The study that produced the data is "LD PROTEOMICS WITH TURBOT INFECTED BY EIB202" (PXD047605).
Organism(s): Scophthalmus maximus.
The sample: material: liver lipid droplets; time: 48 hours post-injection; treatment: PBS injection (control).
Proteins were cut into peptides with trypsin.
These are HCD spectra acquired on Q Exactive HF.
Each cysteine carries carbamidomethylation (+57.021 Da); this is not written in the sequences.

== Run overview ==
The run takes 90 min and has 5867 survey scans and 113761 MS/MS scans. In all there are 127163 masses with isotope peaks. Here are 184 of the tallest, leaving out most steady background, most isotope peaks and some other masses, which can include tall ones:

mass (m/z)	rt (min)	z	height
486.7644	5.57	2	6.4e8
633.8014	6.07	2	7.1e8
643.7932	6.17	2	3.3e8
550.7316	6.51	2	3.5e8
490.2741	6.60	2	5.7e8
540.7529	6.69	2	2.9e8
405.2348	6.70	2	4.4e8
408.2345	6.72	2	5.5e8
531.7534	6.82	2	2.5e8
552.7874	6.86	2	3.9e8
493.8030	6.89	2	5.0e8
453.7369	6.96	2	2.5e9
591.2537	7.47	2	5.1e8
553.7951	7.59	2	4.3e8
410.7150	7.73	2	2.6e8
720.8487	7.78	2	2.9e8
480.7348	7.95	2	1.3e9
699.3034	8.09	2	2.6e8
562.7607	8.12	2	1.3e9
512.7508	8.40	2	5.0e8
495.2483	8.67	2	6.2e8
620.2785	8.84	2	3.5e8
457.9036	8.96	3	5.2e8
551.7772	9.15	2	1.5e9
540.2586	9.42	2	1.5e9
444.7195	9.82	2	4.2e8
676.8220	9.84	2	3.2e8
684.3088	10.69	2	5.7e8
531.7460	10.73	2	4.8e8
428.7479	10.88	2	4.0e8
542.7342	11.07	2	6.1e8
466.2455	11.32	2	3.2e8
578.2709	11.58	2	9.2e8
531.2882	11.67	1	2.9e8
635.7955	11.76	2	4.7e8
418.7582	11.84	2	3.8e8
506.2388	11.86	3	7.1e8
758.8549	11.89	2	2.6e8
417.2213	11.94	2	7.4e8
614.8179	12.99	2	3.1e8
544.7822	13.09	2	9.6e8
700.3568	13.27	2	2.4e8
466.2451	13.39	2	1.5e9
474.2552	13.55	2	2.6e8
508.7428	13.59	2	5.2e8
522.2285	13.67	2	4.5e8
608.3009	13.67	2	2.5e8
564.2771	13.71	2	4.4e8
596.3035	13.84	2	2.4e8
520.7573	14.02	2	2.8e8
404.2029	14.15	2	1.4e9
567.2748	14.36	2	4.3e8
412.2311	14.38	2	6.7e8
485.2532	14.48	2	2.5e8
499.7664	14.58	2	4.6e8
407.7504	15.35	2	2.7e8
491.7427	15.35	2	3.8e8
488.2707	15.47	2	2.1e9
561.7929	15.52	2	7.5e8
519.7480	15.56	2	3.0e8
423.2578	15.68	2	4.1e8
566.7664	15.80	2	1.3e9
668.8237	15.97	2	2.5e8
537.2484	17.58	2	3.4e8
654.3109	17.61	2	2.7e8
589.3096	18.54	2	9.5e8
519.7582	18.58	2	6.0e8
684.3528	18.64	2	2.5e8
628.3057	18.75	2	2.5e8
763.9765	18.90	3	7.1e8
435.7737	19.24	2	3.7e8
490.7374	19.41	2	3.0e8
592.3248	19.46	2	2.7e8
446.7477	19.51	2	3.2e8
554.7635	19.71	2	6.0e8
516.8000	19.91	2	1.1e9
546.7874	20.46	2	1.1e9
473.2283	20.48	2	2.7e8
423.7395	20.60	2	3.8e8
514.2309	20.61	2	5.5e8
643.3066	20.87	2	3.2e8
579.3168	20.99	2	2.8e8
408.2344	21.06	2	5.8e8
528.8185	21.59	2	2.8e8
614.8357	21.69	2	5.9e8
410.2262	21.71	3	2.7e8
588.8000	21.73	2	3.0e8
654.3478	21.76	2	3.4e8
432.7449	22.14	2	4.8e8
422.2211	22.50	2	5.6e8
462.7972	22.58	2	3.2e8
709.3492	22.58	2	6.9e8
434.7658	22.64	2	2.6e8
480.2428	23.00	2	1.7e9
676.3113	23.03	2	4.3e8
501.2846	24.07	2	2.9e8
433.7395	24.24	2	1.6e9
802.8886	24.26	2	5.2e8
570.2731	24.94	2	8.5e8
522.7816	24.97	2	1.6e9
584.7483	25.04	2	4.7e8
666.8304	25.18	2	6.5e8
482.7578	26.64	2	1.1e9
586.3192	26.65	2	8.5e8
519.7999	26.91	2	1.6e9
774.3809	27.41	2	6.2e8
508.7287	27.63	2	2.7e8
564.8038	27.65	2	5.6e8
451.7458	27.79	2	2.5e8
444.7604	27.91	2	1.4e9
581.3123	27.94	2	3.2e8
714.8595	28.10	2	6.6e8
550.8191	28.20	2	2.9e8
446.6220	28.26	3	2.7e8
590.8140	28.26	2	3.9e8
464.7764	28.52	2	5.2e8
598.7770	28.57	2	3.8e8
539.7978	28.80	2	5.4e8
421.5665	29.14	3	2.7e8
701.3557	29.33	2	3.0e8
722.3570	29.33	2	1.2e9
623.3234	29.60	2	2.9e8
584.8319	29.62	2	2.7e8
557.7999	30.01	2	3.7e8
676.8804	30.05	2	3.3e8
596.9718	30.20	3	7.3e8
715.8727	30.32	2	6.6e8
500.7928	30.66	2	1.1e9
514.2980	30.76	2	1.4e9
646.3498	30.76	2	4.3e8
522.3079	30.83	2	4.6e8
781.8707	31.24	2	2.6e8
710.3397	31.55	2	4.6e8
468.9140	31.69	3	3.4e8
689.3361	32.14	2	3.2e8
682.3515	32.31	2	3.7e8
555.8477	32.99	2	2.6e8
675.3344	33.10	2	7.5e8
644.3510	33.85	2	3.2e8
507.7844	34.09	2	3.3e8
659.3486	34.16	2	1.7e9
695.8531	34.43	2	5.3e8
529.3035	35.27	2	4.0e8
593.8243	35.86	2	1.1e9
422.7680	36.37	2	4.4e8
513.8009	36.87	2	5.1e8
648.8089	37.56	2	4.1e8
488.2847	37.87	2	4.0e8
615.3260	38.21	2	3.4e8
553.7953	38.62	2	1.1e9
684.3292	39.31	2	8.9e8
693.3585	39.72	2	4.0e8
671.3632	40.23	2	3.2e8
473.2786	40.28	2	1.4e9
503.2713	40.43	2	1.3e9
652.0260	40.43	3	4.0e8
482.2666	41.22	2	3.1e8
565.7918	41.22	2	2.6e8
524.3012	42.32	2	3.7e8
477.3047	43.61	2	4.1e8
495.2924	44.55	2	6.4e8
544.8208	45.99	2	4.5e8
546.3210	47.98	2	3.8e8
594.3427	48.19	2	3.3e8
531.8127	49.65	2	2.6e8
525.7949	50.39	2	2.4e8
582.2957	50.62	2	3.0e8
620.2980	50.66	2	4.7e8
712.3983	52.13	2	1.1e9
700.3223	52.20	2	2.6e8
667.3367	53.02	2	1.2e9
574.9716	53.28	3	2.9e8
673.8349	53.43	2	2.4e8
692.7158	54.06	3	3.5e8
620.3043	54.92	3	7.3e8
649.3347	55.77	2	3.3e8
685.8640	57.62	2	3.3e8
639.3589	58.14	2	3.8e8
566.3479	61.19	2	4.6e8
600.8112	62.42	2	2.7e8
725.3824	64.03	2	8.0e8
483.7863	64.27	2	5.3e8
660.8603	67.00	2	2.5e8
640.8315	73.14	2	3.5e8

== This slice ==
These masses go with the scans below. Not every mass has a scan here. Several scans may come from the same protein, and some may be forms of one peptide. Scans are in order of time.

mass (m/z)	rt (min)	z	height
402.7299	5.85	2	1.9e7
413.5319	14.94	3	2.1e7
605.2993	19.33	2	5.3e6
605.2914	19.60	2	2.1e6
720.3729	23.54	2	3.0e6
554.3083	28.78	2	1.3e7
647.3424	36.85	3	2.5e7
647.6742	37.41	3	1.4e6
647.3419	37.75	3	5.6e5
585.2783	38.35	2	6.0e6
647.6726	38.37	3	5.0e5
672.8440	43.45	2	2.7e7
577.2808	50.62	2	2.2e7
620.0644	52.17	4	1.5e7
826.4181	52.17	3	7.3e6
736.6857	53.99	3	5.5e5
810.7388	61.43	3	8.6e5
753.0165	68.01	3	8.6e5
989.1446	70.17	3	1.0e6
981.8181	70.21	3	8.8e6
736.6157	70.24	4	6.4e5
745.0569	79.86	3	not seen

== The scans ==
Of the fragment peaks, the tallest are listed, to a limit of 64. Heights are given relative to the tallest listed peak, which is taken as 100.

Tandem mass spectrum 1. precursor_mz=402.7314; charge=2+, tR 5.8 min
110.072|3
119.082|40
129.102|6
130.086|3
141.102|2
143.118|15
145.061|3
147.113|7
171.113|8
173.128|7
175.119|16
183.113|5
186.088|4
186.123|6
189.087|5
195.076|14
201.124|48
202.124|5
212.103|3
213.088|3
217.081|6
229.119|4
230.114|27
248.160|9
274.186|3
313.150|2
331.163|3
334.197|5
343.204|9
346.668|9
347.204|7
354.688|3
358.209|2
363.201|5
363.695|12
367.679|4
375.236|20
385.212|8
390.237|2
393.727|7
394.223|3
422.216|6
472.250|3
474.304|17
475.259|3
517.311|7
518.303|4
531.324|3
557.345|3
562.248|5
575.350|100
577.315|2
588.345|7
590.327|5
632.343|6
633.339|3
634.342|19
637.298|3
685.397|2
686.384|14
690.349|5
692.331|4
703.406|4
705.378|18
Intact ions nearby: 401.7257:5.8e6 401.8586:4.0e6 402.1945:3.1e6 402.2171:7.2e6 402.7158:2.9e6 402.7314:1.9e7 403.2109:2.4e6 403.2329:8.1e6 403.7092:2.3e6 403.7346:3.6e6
Assigned peaks:
175.119 y1
274.186 y2
375.236 y3
474.304 y4
575.350 y5
703.406 y6
230.114 b2
331.163 b3
358.209 y3-17
557.345 y5-18
685.397 y6-18
686.384 y6-17
343.204 y6-18^2
212.103 b2-18
213.088 b2-17
313.150 b3-18
393.727 precursor-18^2
394.223 precursor-17^2
Candidate sequences:
1) TQTVTVR (very strong, 99%)

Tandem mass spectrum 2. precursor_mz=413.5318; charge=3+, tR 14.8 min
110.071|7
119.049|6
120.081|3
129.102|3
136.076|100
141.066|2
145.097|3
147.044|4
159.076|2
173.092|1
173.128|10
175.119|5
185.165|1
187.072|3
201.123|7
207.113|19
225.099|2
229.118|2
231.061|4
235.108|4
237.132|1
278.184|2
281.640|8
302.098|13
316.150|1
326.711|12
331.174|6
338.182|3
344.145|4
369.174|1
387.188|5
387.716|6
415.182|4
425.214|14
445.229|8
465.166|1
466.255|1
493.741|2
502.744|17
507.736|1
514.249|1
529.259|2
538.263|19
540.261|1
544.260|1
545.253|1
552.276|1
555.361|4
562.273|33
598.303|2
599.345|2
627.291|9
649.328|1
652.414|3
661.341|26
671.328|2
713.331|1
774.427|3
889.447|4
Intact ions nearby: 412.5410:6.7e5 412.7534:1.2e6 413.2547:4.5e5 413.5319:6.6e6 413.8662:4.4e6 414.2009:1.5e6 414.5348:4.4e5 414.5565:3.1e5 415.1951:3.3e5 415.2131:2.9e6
Assigned peaks:
175.119 y1
338.182 y2
425.214 y3
562.273 y4
281.640 y4^2
661.341 y5
331.174 y5^2
774.427 y6
387.716 y6^2
889.447 y7
445.229 y7^2
502.744 y8^2
538.263 y9^2
235.108 b2
465.166 b4
544.260 y4-18
493.741 y8-18^2
529.259 y9-18^2
207.113 a2
159.076 int. AD-28
187.072 int. AD
201.123 int. DI-28
225.099 int. HS
229.118 int. DI
231.061 int. DD
302.098 int. ADD
344.145 int. DDI
415.182 int. ADDI
110.071 immonium H
136.076 immonium Y
Candidate sequences:
1) YADDIVHSYR (very strong, 99%)

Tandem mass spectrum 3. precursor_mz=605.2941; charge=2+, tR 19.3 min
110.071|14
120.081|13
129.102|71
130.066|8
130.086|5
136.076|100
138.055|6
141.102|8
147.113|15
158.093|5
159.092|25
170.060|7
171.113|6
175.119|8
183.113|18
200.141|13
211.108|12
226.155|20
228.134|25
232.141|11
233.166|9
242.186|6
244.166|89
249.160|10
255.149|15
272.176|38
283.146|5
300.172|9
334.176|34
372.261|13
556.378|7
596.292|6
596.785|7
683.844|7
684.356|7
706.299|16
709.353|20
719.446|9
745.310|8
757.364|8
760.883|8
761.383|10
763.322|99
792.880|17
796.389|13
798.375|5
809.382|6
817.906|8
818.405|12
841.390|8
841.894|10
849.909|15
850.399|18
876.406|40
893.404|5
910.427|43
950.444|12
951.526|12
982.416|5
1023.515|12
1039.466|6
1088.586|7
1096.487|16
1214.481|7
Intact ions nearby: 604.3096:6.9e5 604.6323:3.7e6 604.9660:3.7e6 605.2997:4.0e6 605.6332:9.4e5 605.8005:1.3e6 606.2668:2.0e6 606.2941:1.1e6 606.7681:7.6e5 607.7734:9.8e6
Assigned peaks:
175.119 y1
232.141 y2
706.299 y6
763.322 y7
876.406 y8
1039.466 y9
1096.487 y10
171.113 b2
334.176 b3
158.093 y1-17
745.310 y7-18
136.076 immonium Y
Candidate sequences:
1) LGYLGTEEDGR (very strong, 99%)
Likely also present: INAM[Oxidation]YDHTMYALKPK [z=3] - y1 147.113, b2 228.134, y2 244.166, y3 372.261, y5 556.378, y6 719.446, y8 951.526, y9 1088.586

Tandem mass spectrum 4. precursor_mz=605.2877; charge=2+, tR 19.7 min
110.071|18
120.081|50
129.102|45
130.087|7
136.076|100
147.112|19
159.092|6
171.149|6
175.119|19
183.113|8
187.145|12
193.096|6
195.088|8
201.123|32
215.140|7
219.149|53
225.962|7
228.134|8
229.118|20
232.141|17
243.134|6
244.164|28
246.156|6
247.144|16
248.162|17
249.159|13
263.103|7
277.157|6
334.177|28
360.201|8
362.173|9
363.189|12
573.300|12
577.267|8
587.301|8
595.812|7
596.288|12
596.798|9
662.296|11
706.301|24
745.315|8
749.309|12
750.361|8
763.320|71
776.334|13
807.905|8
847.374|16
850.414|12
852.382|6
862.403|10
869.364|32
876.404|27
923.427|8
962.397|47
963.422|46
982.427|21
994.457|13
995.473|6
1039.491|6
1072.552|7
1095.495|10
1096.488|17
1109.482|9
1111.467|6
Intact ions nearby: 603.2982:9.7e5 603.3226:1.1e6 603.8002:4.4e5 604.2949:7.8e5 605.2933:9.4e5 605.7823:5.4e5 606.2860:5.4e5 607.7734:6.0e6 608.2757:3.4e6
The same precursor as scan 3 and at about the same time. Recurring here: that scan's b3, y1, y2, y6, y7, y8 and y10.
Assigned peaks:
175.119 y1
232.141 y2
706.301 y6
763.320 y7
876.404 y8
1096.488 y10
334.177 b3
745.315 y7-18
596.288 precursor-18^2
136.076 immonium Y
Candidate sequences:
1) LGYLGTEEDGR (strong, 90%)

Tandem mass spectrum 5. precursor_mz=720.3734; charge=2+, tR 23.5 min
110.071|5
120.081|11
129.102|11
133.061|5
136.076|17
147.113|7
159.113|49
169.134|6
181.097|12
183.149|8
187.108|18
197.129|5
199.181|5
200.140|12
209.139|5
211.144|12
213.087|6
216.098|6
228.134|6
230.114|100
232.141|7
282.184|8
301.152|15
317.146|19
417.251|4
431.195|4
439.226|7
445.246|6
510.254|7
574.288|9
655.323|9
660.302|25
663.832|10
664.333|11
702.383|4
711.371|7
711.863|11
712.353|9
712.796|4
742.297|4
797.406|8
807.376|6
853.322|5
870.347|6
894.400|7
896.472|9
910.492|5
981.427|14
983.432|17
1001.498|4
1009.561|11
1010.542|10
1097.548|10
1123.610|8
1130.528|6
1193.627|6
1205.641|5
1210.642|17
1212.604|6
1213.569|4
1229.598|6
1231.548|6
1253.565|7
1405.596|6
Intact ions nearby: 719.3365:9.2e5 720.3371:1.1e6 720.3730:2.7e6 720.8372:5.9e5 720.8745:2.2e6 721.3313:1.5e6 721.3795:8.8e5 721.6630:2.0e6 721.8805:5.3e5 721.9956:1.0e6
Assigned peaks:
133.061 y1
230.114 y2
317.146 y3
431.195 y4
1001.498 y9
1130.528 y10
1229.598 y11
663.832 y12^2
211.144 b2
797.406 b7
910.492 b8
1009.561 b9
1123.610 b10
1210.642 b11
213.087 y2-17
655.323 y12-17^2
1193.627 b11-17
183.149 a2
711.371 precursor-18^2
711.863 precursor-17^2
301.152 int. VNS
664.333 y12^2 M+1
Candidate sequences:
1) IPVEDKDLVNSPN (very strong, 99%)

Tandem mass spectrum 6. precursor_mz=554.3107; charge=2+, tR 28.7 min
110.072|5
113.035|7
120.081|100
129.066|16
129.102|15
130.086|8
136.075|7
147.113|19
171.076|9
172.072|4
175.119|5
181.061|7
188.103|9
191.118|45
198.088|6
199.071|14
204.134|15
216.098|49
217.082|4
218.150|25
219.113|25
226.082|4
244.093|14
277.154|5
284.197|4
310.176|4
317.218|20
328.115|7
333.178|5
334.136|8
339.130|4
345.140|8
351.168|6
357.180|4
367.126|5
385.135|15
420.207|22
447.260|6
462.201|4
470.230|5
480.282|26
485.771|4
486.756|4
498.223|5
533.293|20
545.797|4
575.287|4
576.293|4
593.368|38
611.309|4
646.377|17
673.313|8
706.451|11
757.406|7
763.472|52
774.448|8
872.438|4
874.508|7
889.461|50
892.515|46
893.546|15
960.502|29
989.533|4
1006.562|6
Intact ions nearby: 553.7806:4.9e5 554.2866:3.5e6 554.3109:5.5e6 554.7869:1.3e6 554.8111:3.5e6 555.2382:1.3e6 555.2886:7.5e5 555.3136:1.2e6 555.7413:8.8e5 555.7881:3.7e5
Assigned peaks:
147.113 y1
218.150 y2
317.218 y3
480.282 y4
593.368 y5
706.451 y6
763.472 y7
892.515 y8
1006.562 y9
216.098 b2
345.140 b3
129.102 y1-18
130.086 y1-17
874.508 y8-18
989.533 y9-17
198.088 b2-18
199.071 b2-17
328.115 b3-17
385.135 b4-17
498.223 b5-17
611.309 b6-17
188.103 a2
545.797 precursor-17^2
226.082 int. NE-18
244.093 int. NE
277.154 int. LY
284.197 int. GLL
447.260 int. GLLY
136.075 immonium Y
Candidate sequences:
1) TNEGLLYVAK (strong, 90%)
Likely also present: FADQLLSEGK [z=2] - y2 204.134, b2 219.113, y3 333.178, y4 420.207, b4 462.201, y5 533.293, b5 575.287, y6 646.377, y8 889.461, y9 960.502

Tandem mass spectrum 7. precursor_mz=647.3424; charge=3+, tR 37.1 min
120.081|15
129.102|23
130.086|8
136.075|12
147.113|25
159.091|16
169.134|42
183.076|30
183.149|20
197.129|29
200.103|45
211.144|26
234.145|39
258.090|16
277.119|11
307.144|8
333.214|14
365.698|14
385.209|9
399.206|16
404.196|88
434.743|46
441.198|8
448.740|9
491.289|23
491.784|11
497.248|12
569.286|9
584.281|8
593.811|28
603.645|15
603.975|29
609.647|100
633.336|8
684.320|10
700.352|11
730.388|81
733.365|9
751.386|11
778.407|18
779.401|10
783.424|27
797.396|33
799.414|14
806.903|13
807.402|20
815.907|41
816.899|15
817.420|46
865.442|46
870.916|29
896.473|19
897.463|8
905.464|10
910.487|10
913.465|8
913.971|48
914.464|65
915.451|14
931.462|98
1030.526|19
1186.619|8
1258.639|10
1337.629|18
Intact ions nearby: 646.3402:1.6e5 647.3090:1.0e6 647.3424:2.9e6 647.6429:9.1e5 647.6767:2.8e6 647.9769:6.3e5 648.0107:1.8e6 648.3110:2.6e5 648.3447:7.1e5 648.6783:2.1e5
Relative to scan 5, the neutral mass is about 500.27 Da heavier. The peaks in common include scan 5's b2 and b8. Shifted by that mass, divided by the ion's charge: that scan's y1 to 633.336 (y5 here), y2 to 730.388 (y6 here), y3 to 817.420 (y7 here), y4 to 931.462 (y8 here), y12^2 to 913.971 (y16^2 here).
Assigned peaks:
147.113 y1
234.145 y2
333.214 y3
633.336 y5
730.388 y6
365.698 y6^2
817.420 y7
931.462 y8
1030.526 y9
1258.639 y11
751.386 y13^2
815.907 y14^2
865.442 y15^2
913.971 y16^2
609.647 y16^3
211.144 b2
399.206 b7^2
910.487 b8
897.463 b16^2
129.102 y1-18
130.086 y1-17
799.414 y7-18
806.903 y14-18^2
807.402 y14-17^2
779.401 b7-18
183.149 a2
169.134 int. PV-28
197.129 int. PV
441.198 int. PVED
497.248 int. PNWV
584.281 int. PNWVS
684.320 int. PVEDKD
159.091 immonium W
Candidate sequences:
1) IPVEDKDLVNSPNWVSK (very strong, 99%)

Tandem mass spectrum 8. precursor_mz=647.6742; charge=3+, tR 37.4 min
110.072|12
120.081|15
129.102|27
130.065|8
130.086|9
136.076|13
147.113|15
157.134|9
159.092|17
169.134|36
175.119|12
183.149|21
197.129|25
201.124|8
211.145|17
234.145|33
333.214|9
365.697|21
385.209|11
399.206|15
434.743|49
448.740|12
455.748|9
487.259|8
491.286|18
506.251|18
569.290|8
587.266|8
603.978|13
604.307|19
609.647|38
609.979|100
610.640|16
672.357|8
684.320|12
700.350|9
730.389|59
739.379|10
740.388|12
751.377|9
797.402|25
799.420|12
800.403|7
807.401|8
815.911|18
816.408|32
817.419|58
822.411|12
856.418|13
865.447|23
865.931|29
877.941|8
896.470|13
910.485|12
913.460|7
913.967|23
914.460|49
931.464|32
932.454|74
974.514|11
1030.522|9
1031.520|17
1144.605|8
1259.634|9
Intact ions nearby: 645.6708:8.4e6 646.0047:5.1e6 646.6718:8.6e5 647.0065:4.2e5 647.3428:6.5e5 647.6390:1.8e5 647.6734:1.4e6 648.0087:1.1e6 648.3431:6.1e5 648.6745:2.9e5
Compared with scan 7, this peptide measures about 1.00 Da heavier. Recurring here: that scan's b7^2, b8, y1, y2, y3, y6, y6^2 and y7. Shifted by that mass, divided by the ion's charge: scan 7's y8 to 932.454, y9 to 1031.520, y11 to 1259.634, y14^2 to 816.408, y15^2 to 865.931.
Assigned peaks:
147.113 y1
234.145 y2
333.214 y3
730.389 y6
365.697 y6^2
817.419 y7
932.454 y8
1031.520 y9
1144.605 y10
1259.634 y11
816.408 y14^2
865.931 y15^2
914.460 y16^2
609.979 y16^3
211.145 b2
797.402 b7
399.206 b7^2
910.485 b8
455.748 b8^2
129.102 y1-18
130.086 y1-17
799.420 y7-18
800.403 y7-17
807.401 y14-18^2
183.149 a2
169.134 int. PV-28
197.129 int. PV
569.290 int. PVEDK
684.320 int. PVEDKD
159.092 immonium W
Candidate sequences:
1) IPVEDKDLVN[Deamidated]SPNWVSK (strong, 90%)
2) IPVEDKDLVNSPNWVSK via the M+1 peak (very weak, 10%)
The extra dalton could be deamidation or an isotope peak.

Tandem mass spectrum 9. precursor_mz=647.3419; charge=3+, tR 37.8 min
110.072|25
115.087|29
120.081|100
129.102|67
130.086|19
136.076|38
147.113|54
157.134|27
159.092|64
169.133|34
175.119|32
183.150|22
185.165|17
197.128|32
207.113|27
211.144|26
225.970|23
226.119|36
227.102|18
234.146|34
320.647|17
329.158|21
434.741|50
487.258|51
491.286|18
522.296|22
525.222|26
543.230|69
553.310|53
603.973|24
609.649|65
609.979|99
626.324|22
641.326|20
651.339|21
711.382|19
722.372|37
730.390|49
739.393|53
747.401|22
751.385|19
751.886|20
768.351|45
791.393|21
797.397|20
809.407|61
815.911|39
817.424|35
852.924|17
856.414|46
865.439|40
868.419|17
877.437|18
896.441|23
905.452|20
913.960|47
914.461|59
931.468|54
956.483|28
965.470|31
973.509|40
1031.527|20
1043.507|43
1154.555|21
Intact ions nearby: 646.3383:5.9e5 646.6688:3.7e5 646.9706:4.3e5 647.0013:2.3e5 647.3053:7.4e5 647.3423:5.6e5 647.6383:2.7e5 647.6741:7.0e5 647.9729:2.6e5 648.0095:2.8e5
The same precursor as scan 7. The peaks in common include that scan's y6, y7, y8, y13^2, y14^2, y15^2, y16^2 and y16^3.
Assigned peaks:
147.113 y1
234.146 y2
730.390 y6
817.424 y7
931.468 y8
751.385 y13^2
815.911 y14^2
865.439 y15^2
913.960 y16^2
609.649 y16^3
211.144 b2
797.397 b7
129.102 y1-18
130.086 y1-17
905.452 y16-17^2
183.150 a2
159.092 immonium W
609.979 y16^3 M+1
751.886 y13^2 M+1
914.461 y16^2 M+1
Candidate sequences:
1) IPVEDKDLVNSPNWVSK (very strong, 99%)

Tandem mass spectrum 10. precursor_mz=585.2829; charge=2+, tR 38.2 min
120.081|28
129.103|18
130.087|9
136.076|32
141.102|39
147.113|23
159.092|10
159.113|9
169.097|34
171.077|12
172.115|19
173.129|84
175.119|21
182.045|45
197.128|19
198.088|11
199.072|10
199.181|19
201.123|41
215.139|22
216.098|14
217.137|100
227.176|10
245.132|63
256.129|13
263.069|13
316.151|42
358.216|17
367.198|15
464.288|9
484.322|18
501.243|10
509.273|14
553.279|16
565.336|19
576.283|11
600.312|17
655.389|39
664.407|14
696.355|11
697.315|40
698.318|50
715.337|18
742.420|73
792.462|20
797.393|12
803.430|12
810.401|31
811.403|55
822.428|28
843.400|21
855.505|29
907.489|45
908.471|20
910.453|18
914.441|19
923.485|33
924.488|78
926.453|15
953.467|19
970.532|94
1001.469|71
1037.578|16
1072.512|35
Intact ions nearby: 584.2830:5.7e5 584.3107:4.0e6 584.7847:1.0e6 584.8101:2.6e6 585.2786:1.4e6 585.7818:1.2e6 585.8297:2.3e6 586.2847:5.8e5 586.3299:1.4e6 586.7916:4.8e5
Assigned peaks:
147.113 y1
464.288 y4
565.336 y5
664.407 y6
792.462 y8
907.489 y9
263.069 b2
129.103 y1-18
130.087 y1-17
199.072 b2-64
553.279 precursor-64^2
576.283 precursor-18^2
120.081 immonium F
Candidate sequences:
1) DM[Oxidation]DGAVTGLFK (strong, 90%)
Likely also present: SIDLSGNPVLR [z=2] - y1 175.119, b2 201.123, b3 316.151, y4 484.322, y6 655.389, y7 742.420, y8 855.505, y9 970.532

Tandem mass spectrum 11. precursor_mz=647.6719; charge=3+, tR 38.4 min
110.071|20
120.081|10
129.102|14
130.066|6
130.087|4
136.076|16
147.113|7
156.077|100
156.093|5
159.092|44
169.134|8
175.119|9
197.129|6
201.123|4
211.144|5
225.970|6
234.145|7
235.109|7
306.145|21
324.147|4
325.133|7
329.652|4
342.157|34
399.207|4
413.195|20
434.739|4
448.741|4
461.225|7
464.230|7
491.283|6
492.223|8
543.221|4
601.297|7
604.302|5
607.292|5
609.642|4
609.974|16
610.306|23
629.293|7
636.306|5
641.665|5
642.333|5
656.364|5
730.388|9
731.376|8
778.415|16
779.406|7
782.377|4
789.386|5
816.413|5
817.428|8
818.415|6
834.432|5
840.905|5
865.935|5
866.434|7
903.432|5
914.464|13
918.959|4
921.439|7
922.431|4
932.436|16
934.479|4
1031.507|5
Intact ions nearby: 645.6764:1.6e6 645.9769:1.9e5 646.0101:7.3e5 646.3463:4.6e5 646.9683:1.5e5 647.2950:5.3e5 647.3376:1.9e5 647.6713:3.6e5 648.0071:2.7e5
Same precursor as scan 8. The peaks in common include that scan's y2, y6, y7, y8, y9, y15^2, y16^2 and y16^3.
Assigned peaks:
147.113 y1
234.145 y2
730.388 y6
817.428 y7
932.436 y8
1031.507 y9
865.935 y15^2
914.464 y16^2
609.974 y16^3
211.144 b2
399.207 b7^2
129.102 y1-18
130.087 y1-17
641.665 precursor-18^3
159.092 immonium W
610.306 y16^3 M+1
866.434 y15^2 M+1
Candidate sequences:
1) IPVEDKDLVN[Deamidated]SPNWVSK (moderate, 80%)
2) IPVEDKDLVNSPN[Deamidated]WVSK (very weak, 15%)
Same sequence; the site is what is uncertain.

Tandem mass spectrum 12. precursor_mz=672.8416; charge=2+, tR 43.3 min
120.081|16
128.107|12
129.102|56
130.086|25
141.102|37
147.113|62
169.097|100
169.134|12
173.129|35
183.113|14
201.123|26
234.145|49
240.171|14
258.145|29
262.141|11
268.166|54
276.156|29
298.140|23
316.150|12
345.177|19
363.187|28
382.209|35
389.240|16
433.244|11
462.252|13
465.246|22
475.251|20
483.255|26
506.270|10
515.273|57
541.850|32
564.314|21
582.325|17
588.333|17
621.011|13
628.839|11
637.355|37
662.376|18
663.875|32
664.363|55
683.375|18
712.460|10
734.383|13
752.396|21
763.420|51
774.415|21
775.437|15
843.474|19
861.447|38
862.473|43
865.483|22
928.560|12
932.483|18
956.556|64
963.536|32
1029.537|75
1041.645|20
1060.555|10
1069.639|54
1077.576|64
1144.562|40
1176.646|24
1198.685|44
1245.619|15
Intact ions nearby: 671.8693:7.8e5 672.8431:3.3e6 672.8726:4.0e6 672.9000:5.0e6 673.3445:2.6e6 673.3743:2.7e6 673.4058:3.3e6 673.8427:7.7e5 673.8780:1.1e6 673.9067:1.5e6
Assigned peaks:
147.113 y1
262.141 y2
475.251 y4
588.333 y5
774.415 y6
861.447 y7
932.483 y8
1029.537 y9
515.273 y9^2
1144.562 y10
1245.619 y11
201.123 b2
316.150 b3
129.102 y1-18
130.086 y1-17
506.270 y9-18^2
183.113 b2-18
298.140 b3-18
173.129 a2
Candidate sequences:
1) VTDPASWINVDK (very strong, 99%)
Likely also present: FDTLRPLIIEK [z=2] - y2 276.156, y3 389.240, y6 712.460, b7 843.474, b8 956.556, b9 1069.639, b10 1198.685

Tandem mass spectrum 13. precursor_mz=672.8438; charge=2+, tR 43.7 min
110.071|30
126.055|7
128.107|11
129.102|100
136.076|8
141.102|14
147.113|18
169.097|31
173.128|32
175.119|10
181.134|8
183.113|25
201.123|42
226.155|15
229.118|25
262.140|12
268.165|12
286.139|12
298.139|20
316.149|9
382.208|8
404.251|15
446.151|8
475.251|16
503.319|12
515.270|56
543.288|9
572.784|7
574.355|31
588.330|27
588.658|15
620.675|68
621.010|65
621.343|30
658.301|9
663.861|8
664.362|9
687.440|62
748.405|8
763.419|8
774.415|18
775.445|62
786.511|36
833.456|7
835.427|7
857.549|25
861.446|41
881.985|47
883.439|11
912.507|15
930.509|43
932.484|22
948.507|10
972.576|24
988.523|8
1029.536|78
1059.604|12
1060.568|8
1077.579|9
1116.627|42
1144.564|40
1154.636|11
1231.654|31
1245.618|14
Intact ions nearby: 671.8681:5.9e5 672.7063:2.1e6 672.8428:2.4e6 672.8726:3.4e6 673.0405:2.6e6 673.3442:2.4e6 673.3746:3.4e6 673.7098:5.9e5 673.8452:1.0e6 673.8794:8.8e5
Same precursor as scan 12 and at about the same time. Recurring here: that scan's y5, y6, y7, y8, y9, y9^2, y10 and y11.
Assigned peaks:
147.113 y1
262.140 y2
475.251 y4
588.330 y5
774.415 y6
861.446 y7
932.484 y8
1029.536 y9
515.270 y9^2
1144.564 y10
572.784 y10^2
1245.618 y11
201.123 b2
316.149 b3
129.102 y1-18
183.113 b2-18
298.139 b3-18
173.128 a2
Candidate sequences:
1) VTDPASWINVDK (very strong, 99%)
Likely also present: LDGSDAVIAVSGIK [z=2] - b2 229.118, b3 286.139, y4 404.251, y5 503.319, y6 574.355, b7 658.301, y7 687.440, y8 786.511, y9 857.549, y10 972.576, y11 1059.604, y12 1116.627, y13 1231.654

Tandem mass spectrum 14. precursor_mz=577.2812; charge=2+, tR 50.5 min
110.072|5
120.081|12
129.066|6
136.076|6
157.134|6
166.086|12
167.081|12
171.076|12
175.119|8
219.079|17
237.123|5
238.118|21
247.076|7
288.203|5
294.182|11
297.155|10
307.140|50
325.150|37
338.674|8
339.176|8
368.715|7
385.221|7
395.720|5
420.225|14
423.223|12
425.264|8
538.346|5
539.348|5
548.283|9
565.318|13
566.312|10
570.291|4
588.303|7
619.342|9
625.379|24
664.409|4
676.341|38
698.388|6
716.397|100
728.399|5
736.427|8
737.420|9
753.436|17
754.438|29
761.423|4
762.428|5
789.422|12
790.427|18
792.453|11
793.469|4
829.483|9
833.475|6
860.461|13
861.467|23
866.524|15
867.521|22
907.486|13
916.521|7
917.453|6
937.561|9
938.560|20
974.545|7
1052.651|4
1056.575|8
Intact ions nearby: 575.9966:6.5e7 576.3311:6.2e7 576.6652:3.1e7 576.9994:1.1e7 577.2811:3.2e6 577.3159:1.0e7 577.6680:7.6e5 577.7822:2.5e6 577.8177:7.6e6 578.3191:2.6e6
Compared with scan 10, the neutral mass is about 16.00 Da lighter. Shared peaks include that scan's y6, y8 and y9.
Assigned peaks:
294.182 y2
664.409 y6
792.453 y8
907.486 y9
247.076 b2
219.079 a2
120.081 immonium F
Candidate sequences:
1) DMDGAVTGLFK (strong, 90%)
Likely also present: RLDYQIALQSLHLR [z=3] - y1 175.119, y2 288.203, b3 385.221, y3 425.264, y4 538.346, b4 548.283, y5 625.379, b5 676.341, y6 753.436, b6 789.422, b7 860.461, y7 866.524, y8 937.561

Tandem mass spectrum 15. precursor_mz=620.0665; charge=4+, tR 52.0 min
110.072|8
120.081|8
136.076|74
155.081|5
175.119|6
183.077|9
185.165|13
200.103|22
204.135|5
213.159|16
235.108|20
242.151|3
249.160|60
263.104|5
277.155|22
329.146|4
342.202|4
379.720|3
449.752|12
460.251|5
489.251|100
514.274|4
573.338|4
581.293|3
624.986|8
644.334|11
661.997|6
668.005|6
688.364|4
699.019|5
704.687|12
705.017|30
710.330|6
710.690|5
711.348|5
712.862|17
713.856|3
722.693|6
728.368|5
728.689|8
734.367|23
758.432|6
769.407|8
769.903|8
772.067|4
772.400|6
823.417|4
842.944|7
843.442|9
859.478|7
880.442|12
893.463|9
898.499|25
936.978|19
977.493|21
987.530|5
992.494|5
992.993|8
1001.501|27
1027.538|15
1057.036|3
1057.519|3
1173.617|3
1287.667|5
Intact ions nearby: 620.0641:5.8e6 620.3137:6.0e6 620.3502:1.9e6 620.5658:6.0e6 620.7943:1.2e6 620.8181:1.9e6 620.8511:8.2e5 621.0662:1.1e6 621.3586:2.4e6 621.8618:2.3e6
Assigned peaks:
175.119 y1
758.432 y6
379.720 y6^2
859.478 y7
987.530 y8
1173.617 y9
1287.667 y10
644.334 y10^2
712.862 y11^2
769.407 y12^2
842.944 y13^2
893.463 y14^2
936.978 y15^2
624.986 y15^3
1001.501 y16^2
668.005 y16^3
710.690 y17^3
734.367 y18^3
772.067 y19^3
277.155 b2
992.494 y16-18^2
992.993 y16-17^2
249.160 a2
200.103 int. AQ
329.146 int. AQE
110.072 immonium H
120.081 immonium F
136.076 immonium Y
769.903 y12^2 M+1
772.400 y19^3 M+1
843.442 y13^2 M+1
Candidate sequences:
1) YLAQESTFLHNWQTHGIYLR (very strong, 99%)
Likely also present: VIEPLDIGIDR [z=2] - b2 213.159, b3 342.202, y4 460.251, y5 573.338, y6 688.364, y8 898.499, y9 1027.538

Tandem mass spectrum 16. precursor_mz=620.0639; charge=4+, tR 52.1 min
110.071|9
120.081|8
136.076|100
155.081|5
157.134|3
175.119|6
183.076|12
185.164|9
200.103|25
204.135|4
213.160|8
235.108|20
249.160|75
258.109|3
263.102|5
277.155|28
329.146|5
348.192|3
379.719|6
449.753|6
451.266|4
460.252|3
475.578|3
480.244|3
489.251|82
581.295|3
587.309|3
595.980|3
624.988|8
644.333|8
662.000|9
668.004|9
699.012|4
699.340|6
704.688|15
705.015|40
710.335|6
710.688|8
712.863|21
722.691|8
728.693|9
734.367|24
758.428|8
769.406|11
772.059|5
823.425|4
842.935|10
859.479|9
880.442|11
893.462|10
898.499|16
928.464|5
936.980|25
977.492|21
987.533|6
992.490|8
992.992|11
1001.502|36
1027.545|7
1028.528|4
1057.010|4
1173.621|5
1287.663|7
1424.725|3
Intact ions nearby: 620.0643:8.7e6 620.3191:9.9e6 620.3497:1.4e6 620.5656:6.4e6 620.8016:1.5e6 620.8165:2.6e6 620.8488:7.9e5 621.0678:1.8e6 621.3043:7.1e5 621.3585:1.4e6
The same precursor as scan 15 and at about the same time. Recurring here: scan 15's y14^2, y15^2, y15^3, y16^2, y16^3, y17^3, y18^3 and y19^3.
Assigned peaks:
175.119 y1
451.266 y3
758.428 y6
379.719 y6^2
859.479 y7
987.533 y8
1173.621 y9
587.309 y9^2
1287.663 y10
644.333 y10^2
1424.725 y11
712.863 y11^2
475.578 y11^3
769.406 y12^2
842.935 y13^2
893.462 y14^2
595.980 y14^3
936.980 y15^2
624.988 y15^3
1001.502 y16^2
668.004 y16^3
710.688 y17^3
734.367 y18^3
772.059 y19^3
277.155 b2
348.192 b3
928.464 y15-17^2
992.490 y16-18^2
992.992 y16-17^2
1057.010 y17-17^2
249.160 a2
200.103 int. AQ
258.109 int. QE
329.146 int. AQE
110.071 immonium H
120.081 immonium F
136.076 immonium Y
Candidate sequences:
1) YLAQESTFLHNWQTHGIYLR (very strong, 99%)
Likely also present: DFPGIETFEGK [z=2] - y2 204.135, b2 263.102, y4 480.244, y5 581.295, y6 710.335, y7 823.425, y8 880.442, y9 977.492

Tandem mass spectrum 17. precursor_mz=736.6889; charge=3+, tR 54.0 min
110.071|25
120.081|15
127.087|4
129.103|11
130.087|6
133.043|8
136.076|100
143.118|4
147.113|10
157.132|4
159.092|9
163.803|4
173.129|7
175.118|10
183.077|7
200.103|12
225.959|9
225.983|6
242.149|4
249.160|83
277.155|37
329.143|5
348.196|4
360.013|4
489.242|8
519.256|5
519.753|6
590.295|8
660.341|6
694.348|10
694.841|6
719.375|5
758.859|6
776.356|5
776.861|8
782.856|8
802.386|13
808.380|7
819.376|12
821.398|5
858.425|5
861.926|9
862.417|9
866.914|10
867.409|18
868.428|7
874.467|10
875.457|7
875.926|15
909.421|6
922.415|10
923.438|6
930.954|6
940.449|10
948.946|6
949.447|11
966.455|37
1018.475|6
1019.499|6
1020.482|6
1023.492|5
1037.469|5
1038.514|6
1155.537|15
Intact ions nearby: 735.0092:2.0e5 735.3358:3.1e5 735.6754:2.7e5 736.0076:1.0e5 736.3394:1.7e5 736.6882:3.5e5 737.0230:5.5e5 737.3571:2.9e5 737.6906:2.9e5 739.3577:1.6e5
Compared with scan 16, this peptide measures about 269.18 Da lighter. Recurring here: scan 16's b2 and b3. Shifted by that mass, divided by the ion's charge: that scan's y6 to 489.242 (y4 here), y7 to 590.295 (y5 here), y10 to 1018.475 (y8 here), y11 to 1155.537 (y9 here), y14^2 to 758.859 (y12^2 here).
Assigned peaks:
489.242 y4
590.295 y5
1018.475 y8
1155.537 y9
758.859 y12^2
802.386 y13^2
866.914 y14^2
930.954 y15^2
966.455 y16^2
277.155 b2
348.196 b3
940.449 b8
776.356 b7-17
922.415 b8-18
948.946 b16-17^2
249.160 a2
200.103 int. AQ
110.071 immonium H
120.081 immonium F
136.076 immonium Y
159.092 immonium W
867.409 y14^2 M+1
949.447 b16-17^2 M+1
Candidate sequences:
1) YLAQESTFLHNWQTHGIY (very strong, 99%)

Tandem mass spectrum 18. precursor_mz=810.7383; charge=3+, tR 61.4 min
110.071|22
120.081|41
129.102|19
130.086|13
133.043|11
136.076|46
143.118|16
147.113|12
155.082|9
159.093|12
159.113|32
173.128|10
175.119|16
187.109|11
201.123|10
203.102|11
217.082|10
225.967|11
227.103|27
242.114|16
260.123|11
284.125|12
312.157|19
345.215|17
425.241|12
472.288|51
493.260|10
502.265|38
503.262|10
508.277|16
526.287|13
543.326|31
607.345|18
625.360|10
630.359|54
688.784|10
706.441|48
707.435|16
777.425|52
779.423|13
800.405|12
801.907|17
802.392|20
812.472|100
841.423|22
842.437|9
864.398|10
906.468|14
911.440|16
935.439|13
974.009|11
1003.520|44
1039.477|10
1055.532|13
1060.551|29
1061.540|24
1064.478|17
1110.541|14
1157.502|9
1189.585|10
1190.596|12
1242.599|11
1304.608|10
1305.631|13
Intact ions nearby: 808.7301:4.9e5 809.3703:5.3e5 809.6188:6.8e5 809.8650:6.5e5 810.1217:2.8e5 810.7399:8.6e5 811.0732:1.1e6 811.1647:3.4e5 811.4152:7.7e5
Assigned peaks:
175.119 y1
472.288 y4
543.326 y5
630.359 y6
777.425 y7
906.468 y8
1003.520 y9
502.265 y9^2
1060.551 y10
1189.585 y11
1304.608 y12
187.109 b2
493.260 y9-18^2
159.113 a2
284.125 int. EGP
312.157 int. PVD
425.241 int. PVDL
526.287 int. PVDLT
625.360 int. PVDLTV
120.081 immonium F
1190.596 y11 M+1
Candidate sequences:
1) SVPVDLTVTDVDEGPEFSAPTVR (very strong, 99%)

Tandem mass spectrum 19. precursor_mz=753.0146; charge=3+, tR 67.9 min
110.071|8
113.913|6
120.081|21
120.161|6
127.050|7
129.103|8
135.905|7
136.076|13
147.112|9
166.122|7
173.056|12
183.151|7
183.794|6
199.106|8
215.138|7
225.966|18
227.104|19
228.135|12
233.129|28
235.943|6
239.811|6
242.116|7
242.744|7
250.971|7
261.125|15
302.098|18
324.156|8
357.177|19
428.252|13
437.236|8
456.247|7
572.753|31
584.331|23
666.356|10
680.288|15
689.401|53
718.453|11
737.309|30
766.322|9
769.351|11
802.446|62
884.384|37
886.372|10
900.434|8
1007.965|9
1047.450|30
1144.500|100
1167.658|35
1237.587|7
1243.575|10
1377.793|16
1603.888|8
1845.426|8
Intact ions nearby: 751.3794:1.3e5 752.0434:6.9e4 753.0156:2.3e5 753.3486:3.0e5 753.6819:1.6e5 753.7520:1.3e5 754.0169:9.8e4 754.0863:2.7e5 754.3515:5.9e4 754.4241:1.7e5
Assigned peaks:
147.112 y1
680.288 y6
737.309 y7
884.384 y8
1047.450 y9
1144.500 y10
572.753 y10^2
1243.575 y11
173.056 b2
302.098 b3
900.434 b9
129.103 y1-18
769.351 b8-18
428.252 int. SLIN
120.081 immonium F
136.076 immonium Y
Candidate sequences:
1) GDEVDASLINVPYFGGEDMTK (very strong, 99%)

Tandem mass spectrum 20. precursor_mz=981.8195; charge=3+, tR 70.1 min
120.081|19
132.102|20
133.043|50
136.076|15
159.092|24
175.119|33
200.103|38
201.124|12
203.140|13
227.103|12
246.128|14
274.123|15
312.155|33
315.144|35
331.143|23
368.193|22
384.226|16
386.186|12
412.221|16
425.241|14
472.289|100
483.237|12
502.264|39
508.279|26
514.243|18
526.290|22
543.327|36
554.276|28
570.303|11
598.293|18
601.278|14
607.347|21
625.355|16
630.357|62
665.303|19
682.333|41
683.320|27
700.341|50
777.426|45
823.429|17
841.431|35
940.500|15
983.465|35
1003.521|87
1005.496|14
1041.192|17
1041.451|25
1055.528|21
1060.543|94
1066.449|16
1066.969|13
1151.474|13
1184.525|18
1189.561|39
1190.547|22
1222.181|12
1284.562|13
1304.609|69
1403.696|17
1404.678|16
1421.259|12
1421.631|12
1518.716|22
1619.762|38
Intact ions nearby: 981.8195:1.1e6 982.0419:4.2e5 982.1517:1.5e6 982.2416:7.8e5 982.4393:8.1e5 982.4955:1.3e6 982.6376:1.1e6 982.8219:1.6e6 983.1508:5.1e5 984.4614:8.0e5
Against scan 18, the neutral mass is about 513.24 Da heavier. The peaks in common include that scan's y4, y5, y6, y7, y9, y9^2, y10 and y12. Shifted by that mass: scan 18's b2 to 700.341 (b6 here).
Assigned peaks:
175.119 y1
472.289 y4
543.327 y5
630.357 y6
777.426 y7
1003.521 y9
502.264 y9^2
1060.543 y10
1304.609 y12
1403.696 y13
1518.716 y14
1619.762 y15
200.103 b2
386.186 b3
514.243 b4
601.278 b5
700.341 b6
682.333 b6-18
683.320 b6-17
201.124 int. TV
227.103 int. PE
312.155 int. PVD
315.144 int. QW
412.221 int. QSVP
425.241 int. PVDL
526.290 int. PVDLT
625.355 int. PVDLTV
120.081 immonium F
159.092 immonium W
Candidate sequences:
1) AQWQSVPVDLTVTDVDEGPEFSAPTVR (very strong, 99%)

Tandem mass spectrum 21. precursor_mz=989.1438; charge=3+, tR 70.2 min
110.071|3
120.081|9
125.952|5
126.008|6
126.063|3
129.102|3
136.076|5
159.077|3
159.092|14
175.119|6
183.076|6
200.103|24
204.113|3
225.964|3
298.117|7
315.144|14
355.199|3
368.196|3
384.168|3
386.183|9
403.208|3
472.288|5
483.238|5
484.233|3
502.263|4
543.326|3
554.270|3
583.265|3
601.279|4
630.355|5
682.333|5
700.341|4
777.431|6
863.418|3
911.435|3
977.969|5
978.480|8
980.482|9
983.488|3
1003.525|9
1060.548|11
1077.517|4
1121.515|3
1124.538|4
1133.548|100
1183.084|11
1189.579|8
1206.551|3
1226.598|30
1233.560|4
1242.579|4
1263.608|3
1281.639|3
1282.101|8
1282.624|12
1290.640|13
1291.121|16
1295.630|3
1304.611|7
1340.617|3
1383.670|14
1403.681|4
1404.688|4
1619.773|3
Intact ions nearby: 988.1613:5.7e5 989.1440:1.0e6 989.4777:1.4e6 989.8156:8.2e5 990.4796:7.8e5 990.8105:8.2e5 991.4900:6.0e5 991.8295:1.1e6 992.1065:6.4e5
Relative to scan 20, this peptide measures about 21.97 Da heavier. Shared peaks include that scan's y5, y6, y7, y9, y9^2, y10, y12 and y13.
Assigned peaks:
175.119 y1
472.288 y4
543.326 y5
630.355 y6
777.431 y7
1003.525 y9
502.263 y9^2
1060.548 y10
1189.579 y11
1304.611 y12
1403.681 y13
977.969 y18^2
1133.548 y21^2
1183.084 y22^2
1226.598 y23^2
1290.640 y24^2
1383.670 y25^2
200.103 b2
386.183 b3
601.279 b5
700.341 b6
1124.538 y21-18^2
1282.101 y24-17^2
183.076 b2-17
583.265 b5-18
682.333 b6-18
159.077 int. SA
315.144 int. QW
120.081 immonium F
159.092 immonium W
1404.688 y13 M+1
Candidate sequences:
1) AQWQSVPVDLTVTDVDEGPEFSAPTVR with a sodium ion in place of a proton (+21.982 Da); the site is not settled (strong, 90%)

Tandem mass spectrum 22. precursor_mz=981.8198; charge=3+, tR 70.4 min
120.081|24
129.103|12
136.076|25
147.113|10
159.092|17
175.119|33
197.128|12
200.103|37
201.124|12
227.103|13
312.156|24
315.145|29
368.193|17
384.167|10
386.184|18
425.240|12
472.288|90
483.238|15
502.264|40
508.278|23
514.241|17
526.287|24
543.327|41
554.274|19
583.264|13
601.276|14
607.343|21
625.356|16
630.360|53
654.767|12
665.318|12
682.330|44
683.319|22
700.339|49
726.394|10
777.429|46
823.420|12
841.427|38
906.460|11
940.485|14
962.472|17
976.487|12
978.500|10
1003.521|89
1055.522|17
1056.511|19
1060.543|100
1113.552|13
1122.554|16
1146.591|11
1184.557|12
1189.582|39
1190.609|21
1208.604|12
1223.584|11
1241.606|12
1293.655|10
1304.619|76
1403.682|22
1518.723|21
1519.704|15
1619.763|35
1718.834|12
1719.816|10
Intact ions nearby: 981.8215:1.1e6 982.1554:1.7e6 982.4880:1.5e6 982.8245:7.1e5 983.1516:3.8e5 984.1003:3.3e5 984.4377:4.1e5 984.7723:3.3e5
The same precursor as scan 20 and at about the same time. The peaks in common include scan 20's y7, y9, y9^2, y10, y12, y13, y14 and y15.
Assigned peaks:
175.119 y1
472.288 y4
543.327 y5
630.360 y6
777.429 y7
906.460 y8
1003.521 y9
502.264 y9^2
1060.543 y10
1189.582 y11
1304.619 y12
1403.682 y13
1518.723 y14
1619.763 y15
1718.834 y16
1122.554 y21^2
200.103 b2
386.184 b3
514.241 b4
601.276 b5
700.339 b6
1113.552 y21-18^2
583.264 b5-18
682.330 b6-18
683.319 b6-17
1208.604 b11-17
197.128 int. VP
201.124 int. TV
227.103 int. PE
312.156 int. PVD
315.145 int. QW
425.240 int. PVDL
526.287 int. PVDLT
625.356 int. PVDLTV
120.081 immonium F
159.092 immonium W
Candidate sequences:
1) AQWQSVPVDLTVTDVDEGPEFSAPTVR (very strong, 99%)

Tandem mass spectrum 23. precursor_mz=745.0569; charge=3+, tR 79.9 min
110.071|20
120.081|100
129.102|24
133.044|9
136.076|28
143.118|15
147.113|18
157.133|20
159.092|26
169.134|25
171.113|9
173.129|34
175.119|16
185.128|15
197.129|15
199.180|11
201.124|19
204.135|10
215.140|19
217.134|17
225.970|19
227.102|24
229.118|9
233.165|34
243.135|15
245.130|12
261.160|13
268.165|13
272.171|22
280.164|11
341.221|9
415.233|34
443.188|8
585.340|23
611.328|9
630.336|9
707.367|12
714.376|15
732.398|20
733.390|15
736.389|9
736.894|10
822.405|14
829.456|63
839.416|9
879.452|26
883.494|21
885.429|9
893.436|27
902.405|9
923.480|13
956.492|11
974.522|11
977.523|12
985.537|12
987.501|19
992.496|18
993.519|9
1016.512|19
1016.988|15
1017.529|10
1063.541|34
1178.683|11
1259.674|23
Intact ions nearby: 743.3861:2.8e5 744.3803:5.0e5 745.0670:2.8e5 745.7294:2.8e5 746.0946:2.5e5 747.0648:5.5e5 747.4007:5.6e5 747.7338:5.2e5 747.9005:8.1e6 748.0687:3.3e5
Assigned peaks:
147.113 y1
204.135 y2
707.367 y6
822.405 y7
893.436 y8
992.496 y9
1063.541 y10
1259.674 y12
630.336 y12^2
243.135 b2
611.328 b6
974.522 b9
129.102 y1-18
987.501 y19-17^2
956.492 b9-18
215.140 a2
268.165 int. PVA
341.221 int. VAVA
120.081 immonium F
136.076 immonium Y
Candidate sequences:
1) ELPTGIYTVPVAVADLQDFGK (strong, 90%)

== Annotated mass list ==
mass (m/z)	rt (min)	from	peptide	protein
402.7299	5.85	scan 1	TQTVTVR	Putative desmocollin-1-like (A0A2U9BJS2)
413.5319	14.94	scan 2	YADDIVHSYR	Putative desmocollin-1-like (A0A2U9BJS2)
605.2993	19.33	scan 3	LGYLGTEEDGR	Putative desmocollin-1-like (A0A2U9BJS2)
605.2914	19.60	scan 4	LGYLGTEEDGR	Putative desmocollin-1-like (A0A2U9BJS2)
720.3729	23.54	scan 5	IPVEDKDLVNSPN	Putative desmocollin-1-like (A0A2U9BJS2)
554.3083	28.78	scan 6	TNEGLLYVAK	Putative desmocollin-1-like (A0A2U9BJS2)
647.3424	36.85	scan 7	IPVEDKDLVNSPNWVSK	Putative desmocollin-1-like (A0A2U9BJS2)
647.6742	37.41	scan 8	IPVEDKDLVN[Deamidated]SPNWVSK	Putative desmocollin-1-like (A0A2U9BJS2)
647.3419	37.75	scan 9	IPVEDKDLVNSPNWVSK	Putative desmocollin-1-like (A0A2U9BJS2)
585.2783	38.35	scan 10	DM[Oxidation]DGAVTGLFK	Putative desmocollin-1-like (A0A2U9BJS2)
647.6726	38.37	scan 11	IPVEDKDLVN[Deamidated]SPNWVSK (site uncertain)	Putative desmocollin-1-like (A0A2U9BJS2)
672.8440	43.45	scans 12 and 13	VTDPASWINVDK	Putative desmocollin-1-like (A0A2U9BJS2)
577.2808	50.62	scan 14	DMDGAVTGLFK	Putative desmocollin-1-like (A0A2U9BJS2)
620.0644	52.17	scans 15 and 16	YLAQESTFLHNWQTHGIYLR	Putative desmocollin-1-like (A0A2U9BJS2)
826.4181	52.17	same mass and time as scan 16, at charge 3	YLAQESTFLHNWQTHGIYLR	Putative desmocollin-1-like (A0A2U9BJS2)
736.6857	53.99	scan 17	YLAQESTFLHNWQTHGIY	Putative desmocollin-1-like (A0A2U9BJS2)
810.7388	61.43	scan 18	SVPVDLTVTDVDEGPEFSAPTVR	Putative desmocollin-1-like (A0A2U9BJS2)
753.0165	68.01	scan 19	GDEVDASLINVPYFGGEDMTK	Putative desmocollin-1-like (A0A2U9BJS2)
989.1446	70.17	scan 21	AQWQSVPVDLTVTDVDEGPEFSAPTVR and a sodium ion in place of a proton (+21.982 Da), position not fixed by the fragments	Putative desmocollin-1-like (A0A2U9BJS2)
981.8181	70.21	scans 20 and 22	AQWQSVPVDLTVTDVDEGPEFSAPTVR	Putative desmocollin-1-like (A0A2U9BJS2)
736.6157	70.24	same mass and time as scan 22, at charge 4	AQWQSVPVDLTVTDVDEGPEFSAPTVR	Putative desmocollin-1-like (A0A2U9BJS2)
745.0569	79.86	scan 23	ELPTGIYTVPVAVADLQDFGK	Putative desmocollin-1-like (A0A2U9BJS2)

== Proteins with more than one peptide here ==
- Scans 1, 2, 3, 4, 5, 6, 7, 8, 9, 10, 11, 12, 13, 14, 15, 16, 17, 18, 19, 20, 21, 22 and 23: 14 peptides of Putative desmocollin-1-like (F2P81_000549, A0A2U9BJS2). These scans cover residues 308-318, 357-373, 393-402, 429-455, 489-500, 617-644, 716-736, 802-821 and 824-844 of its 887 residues.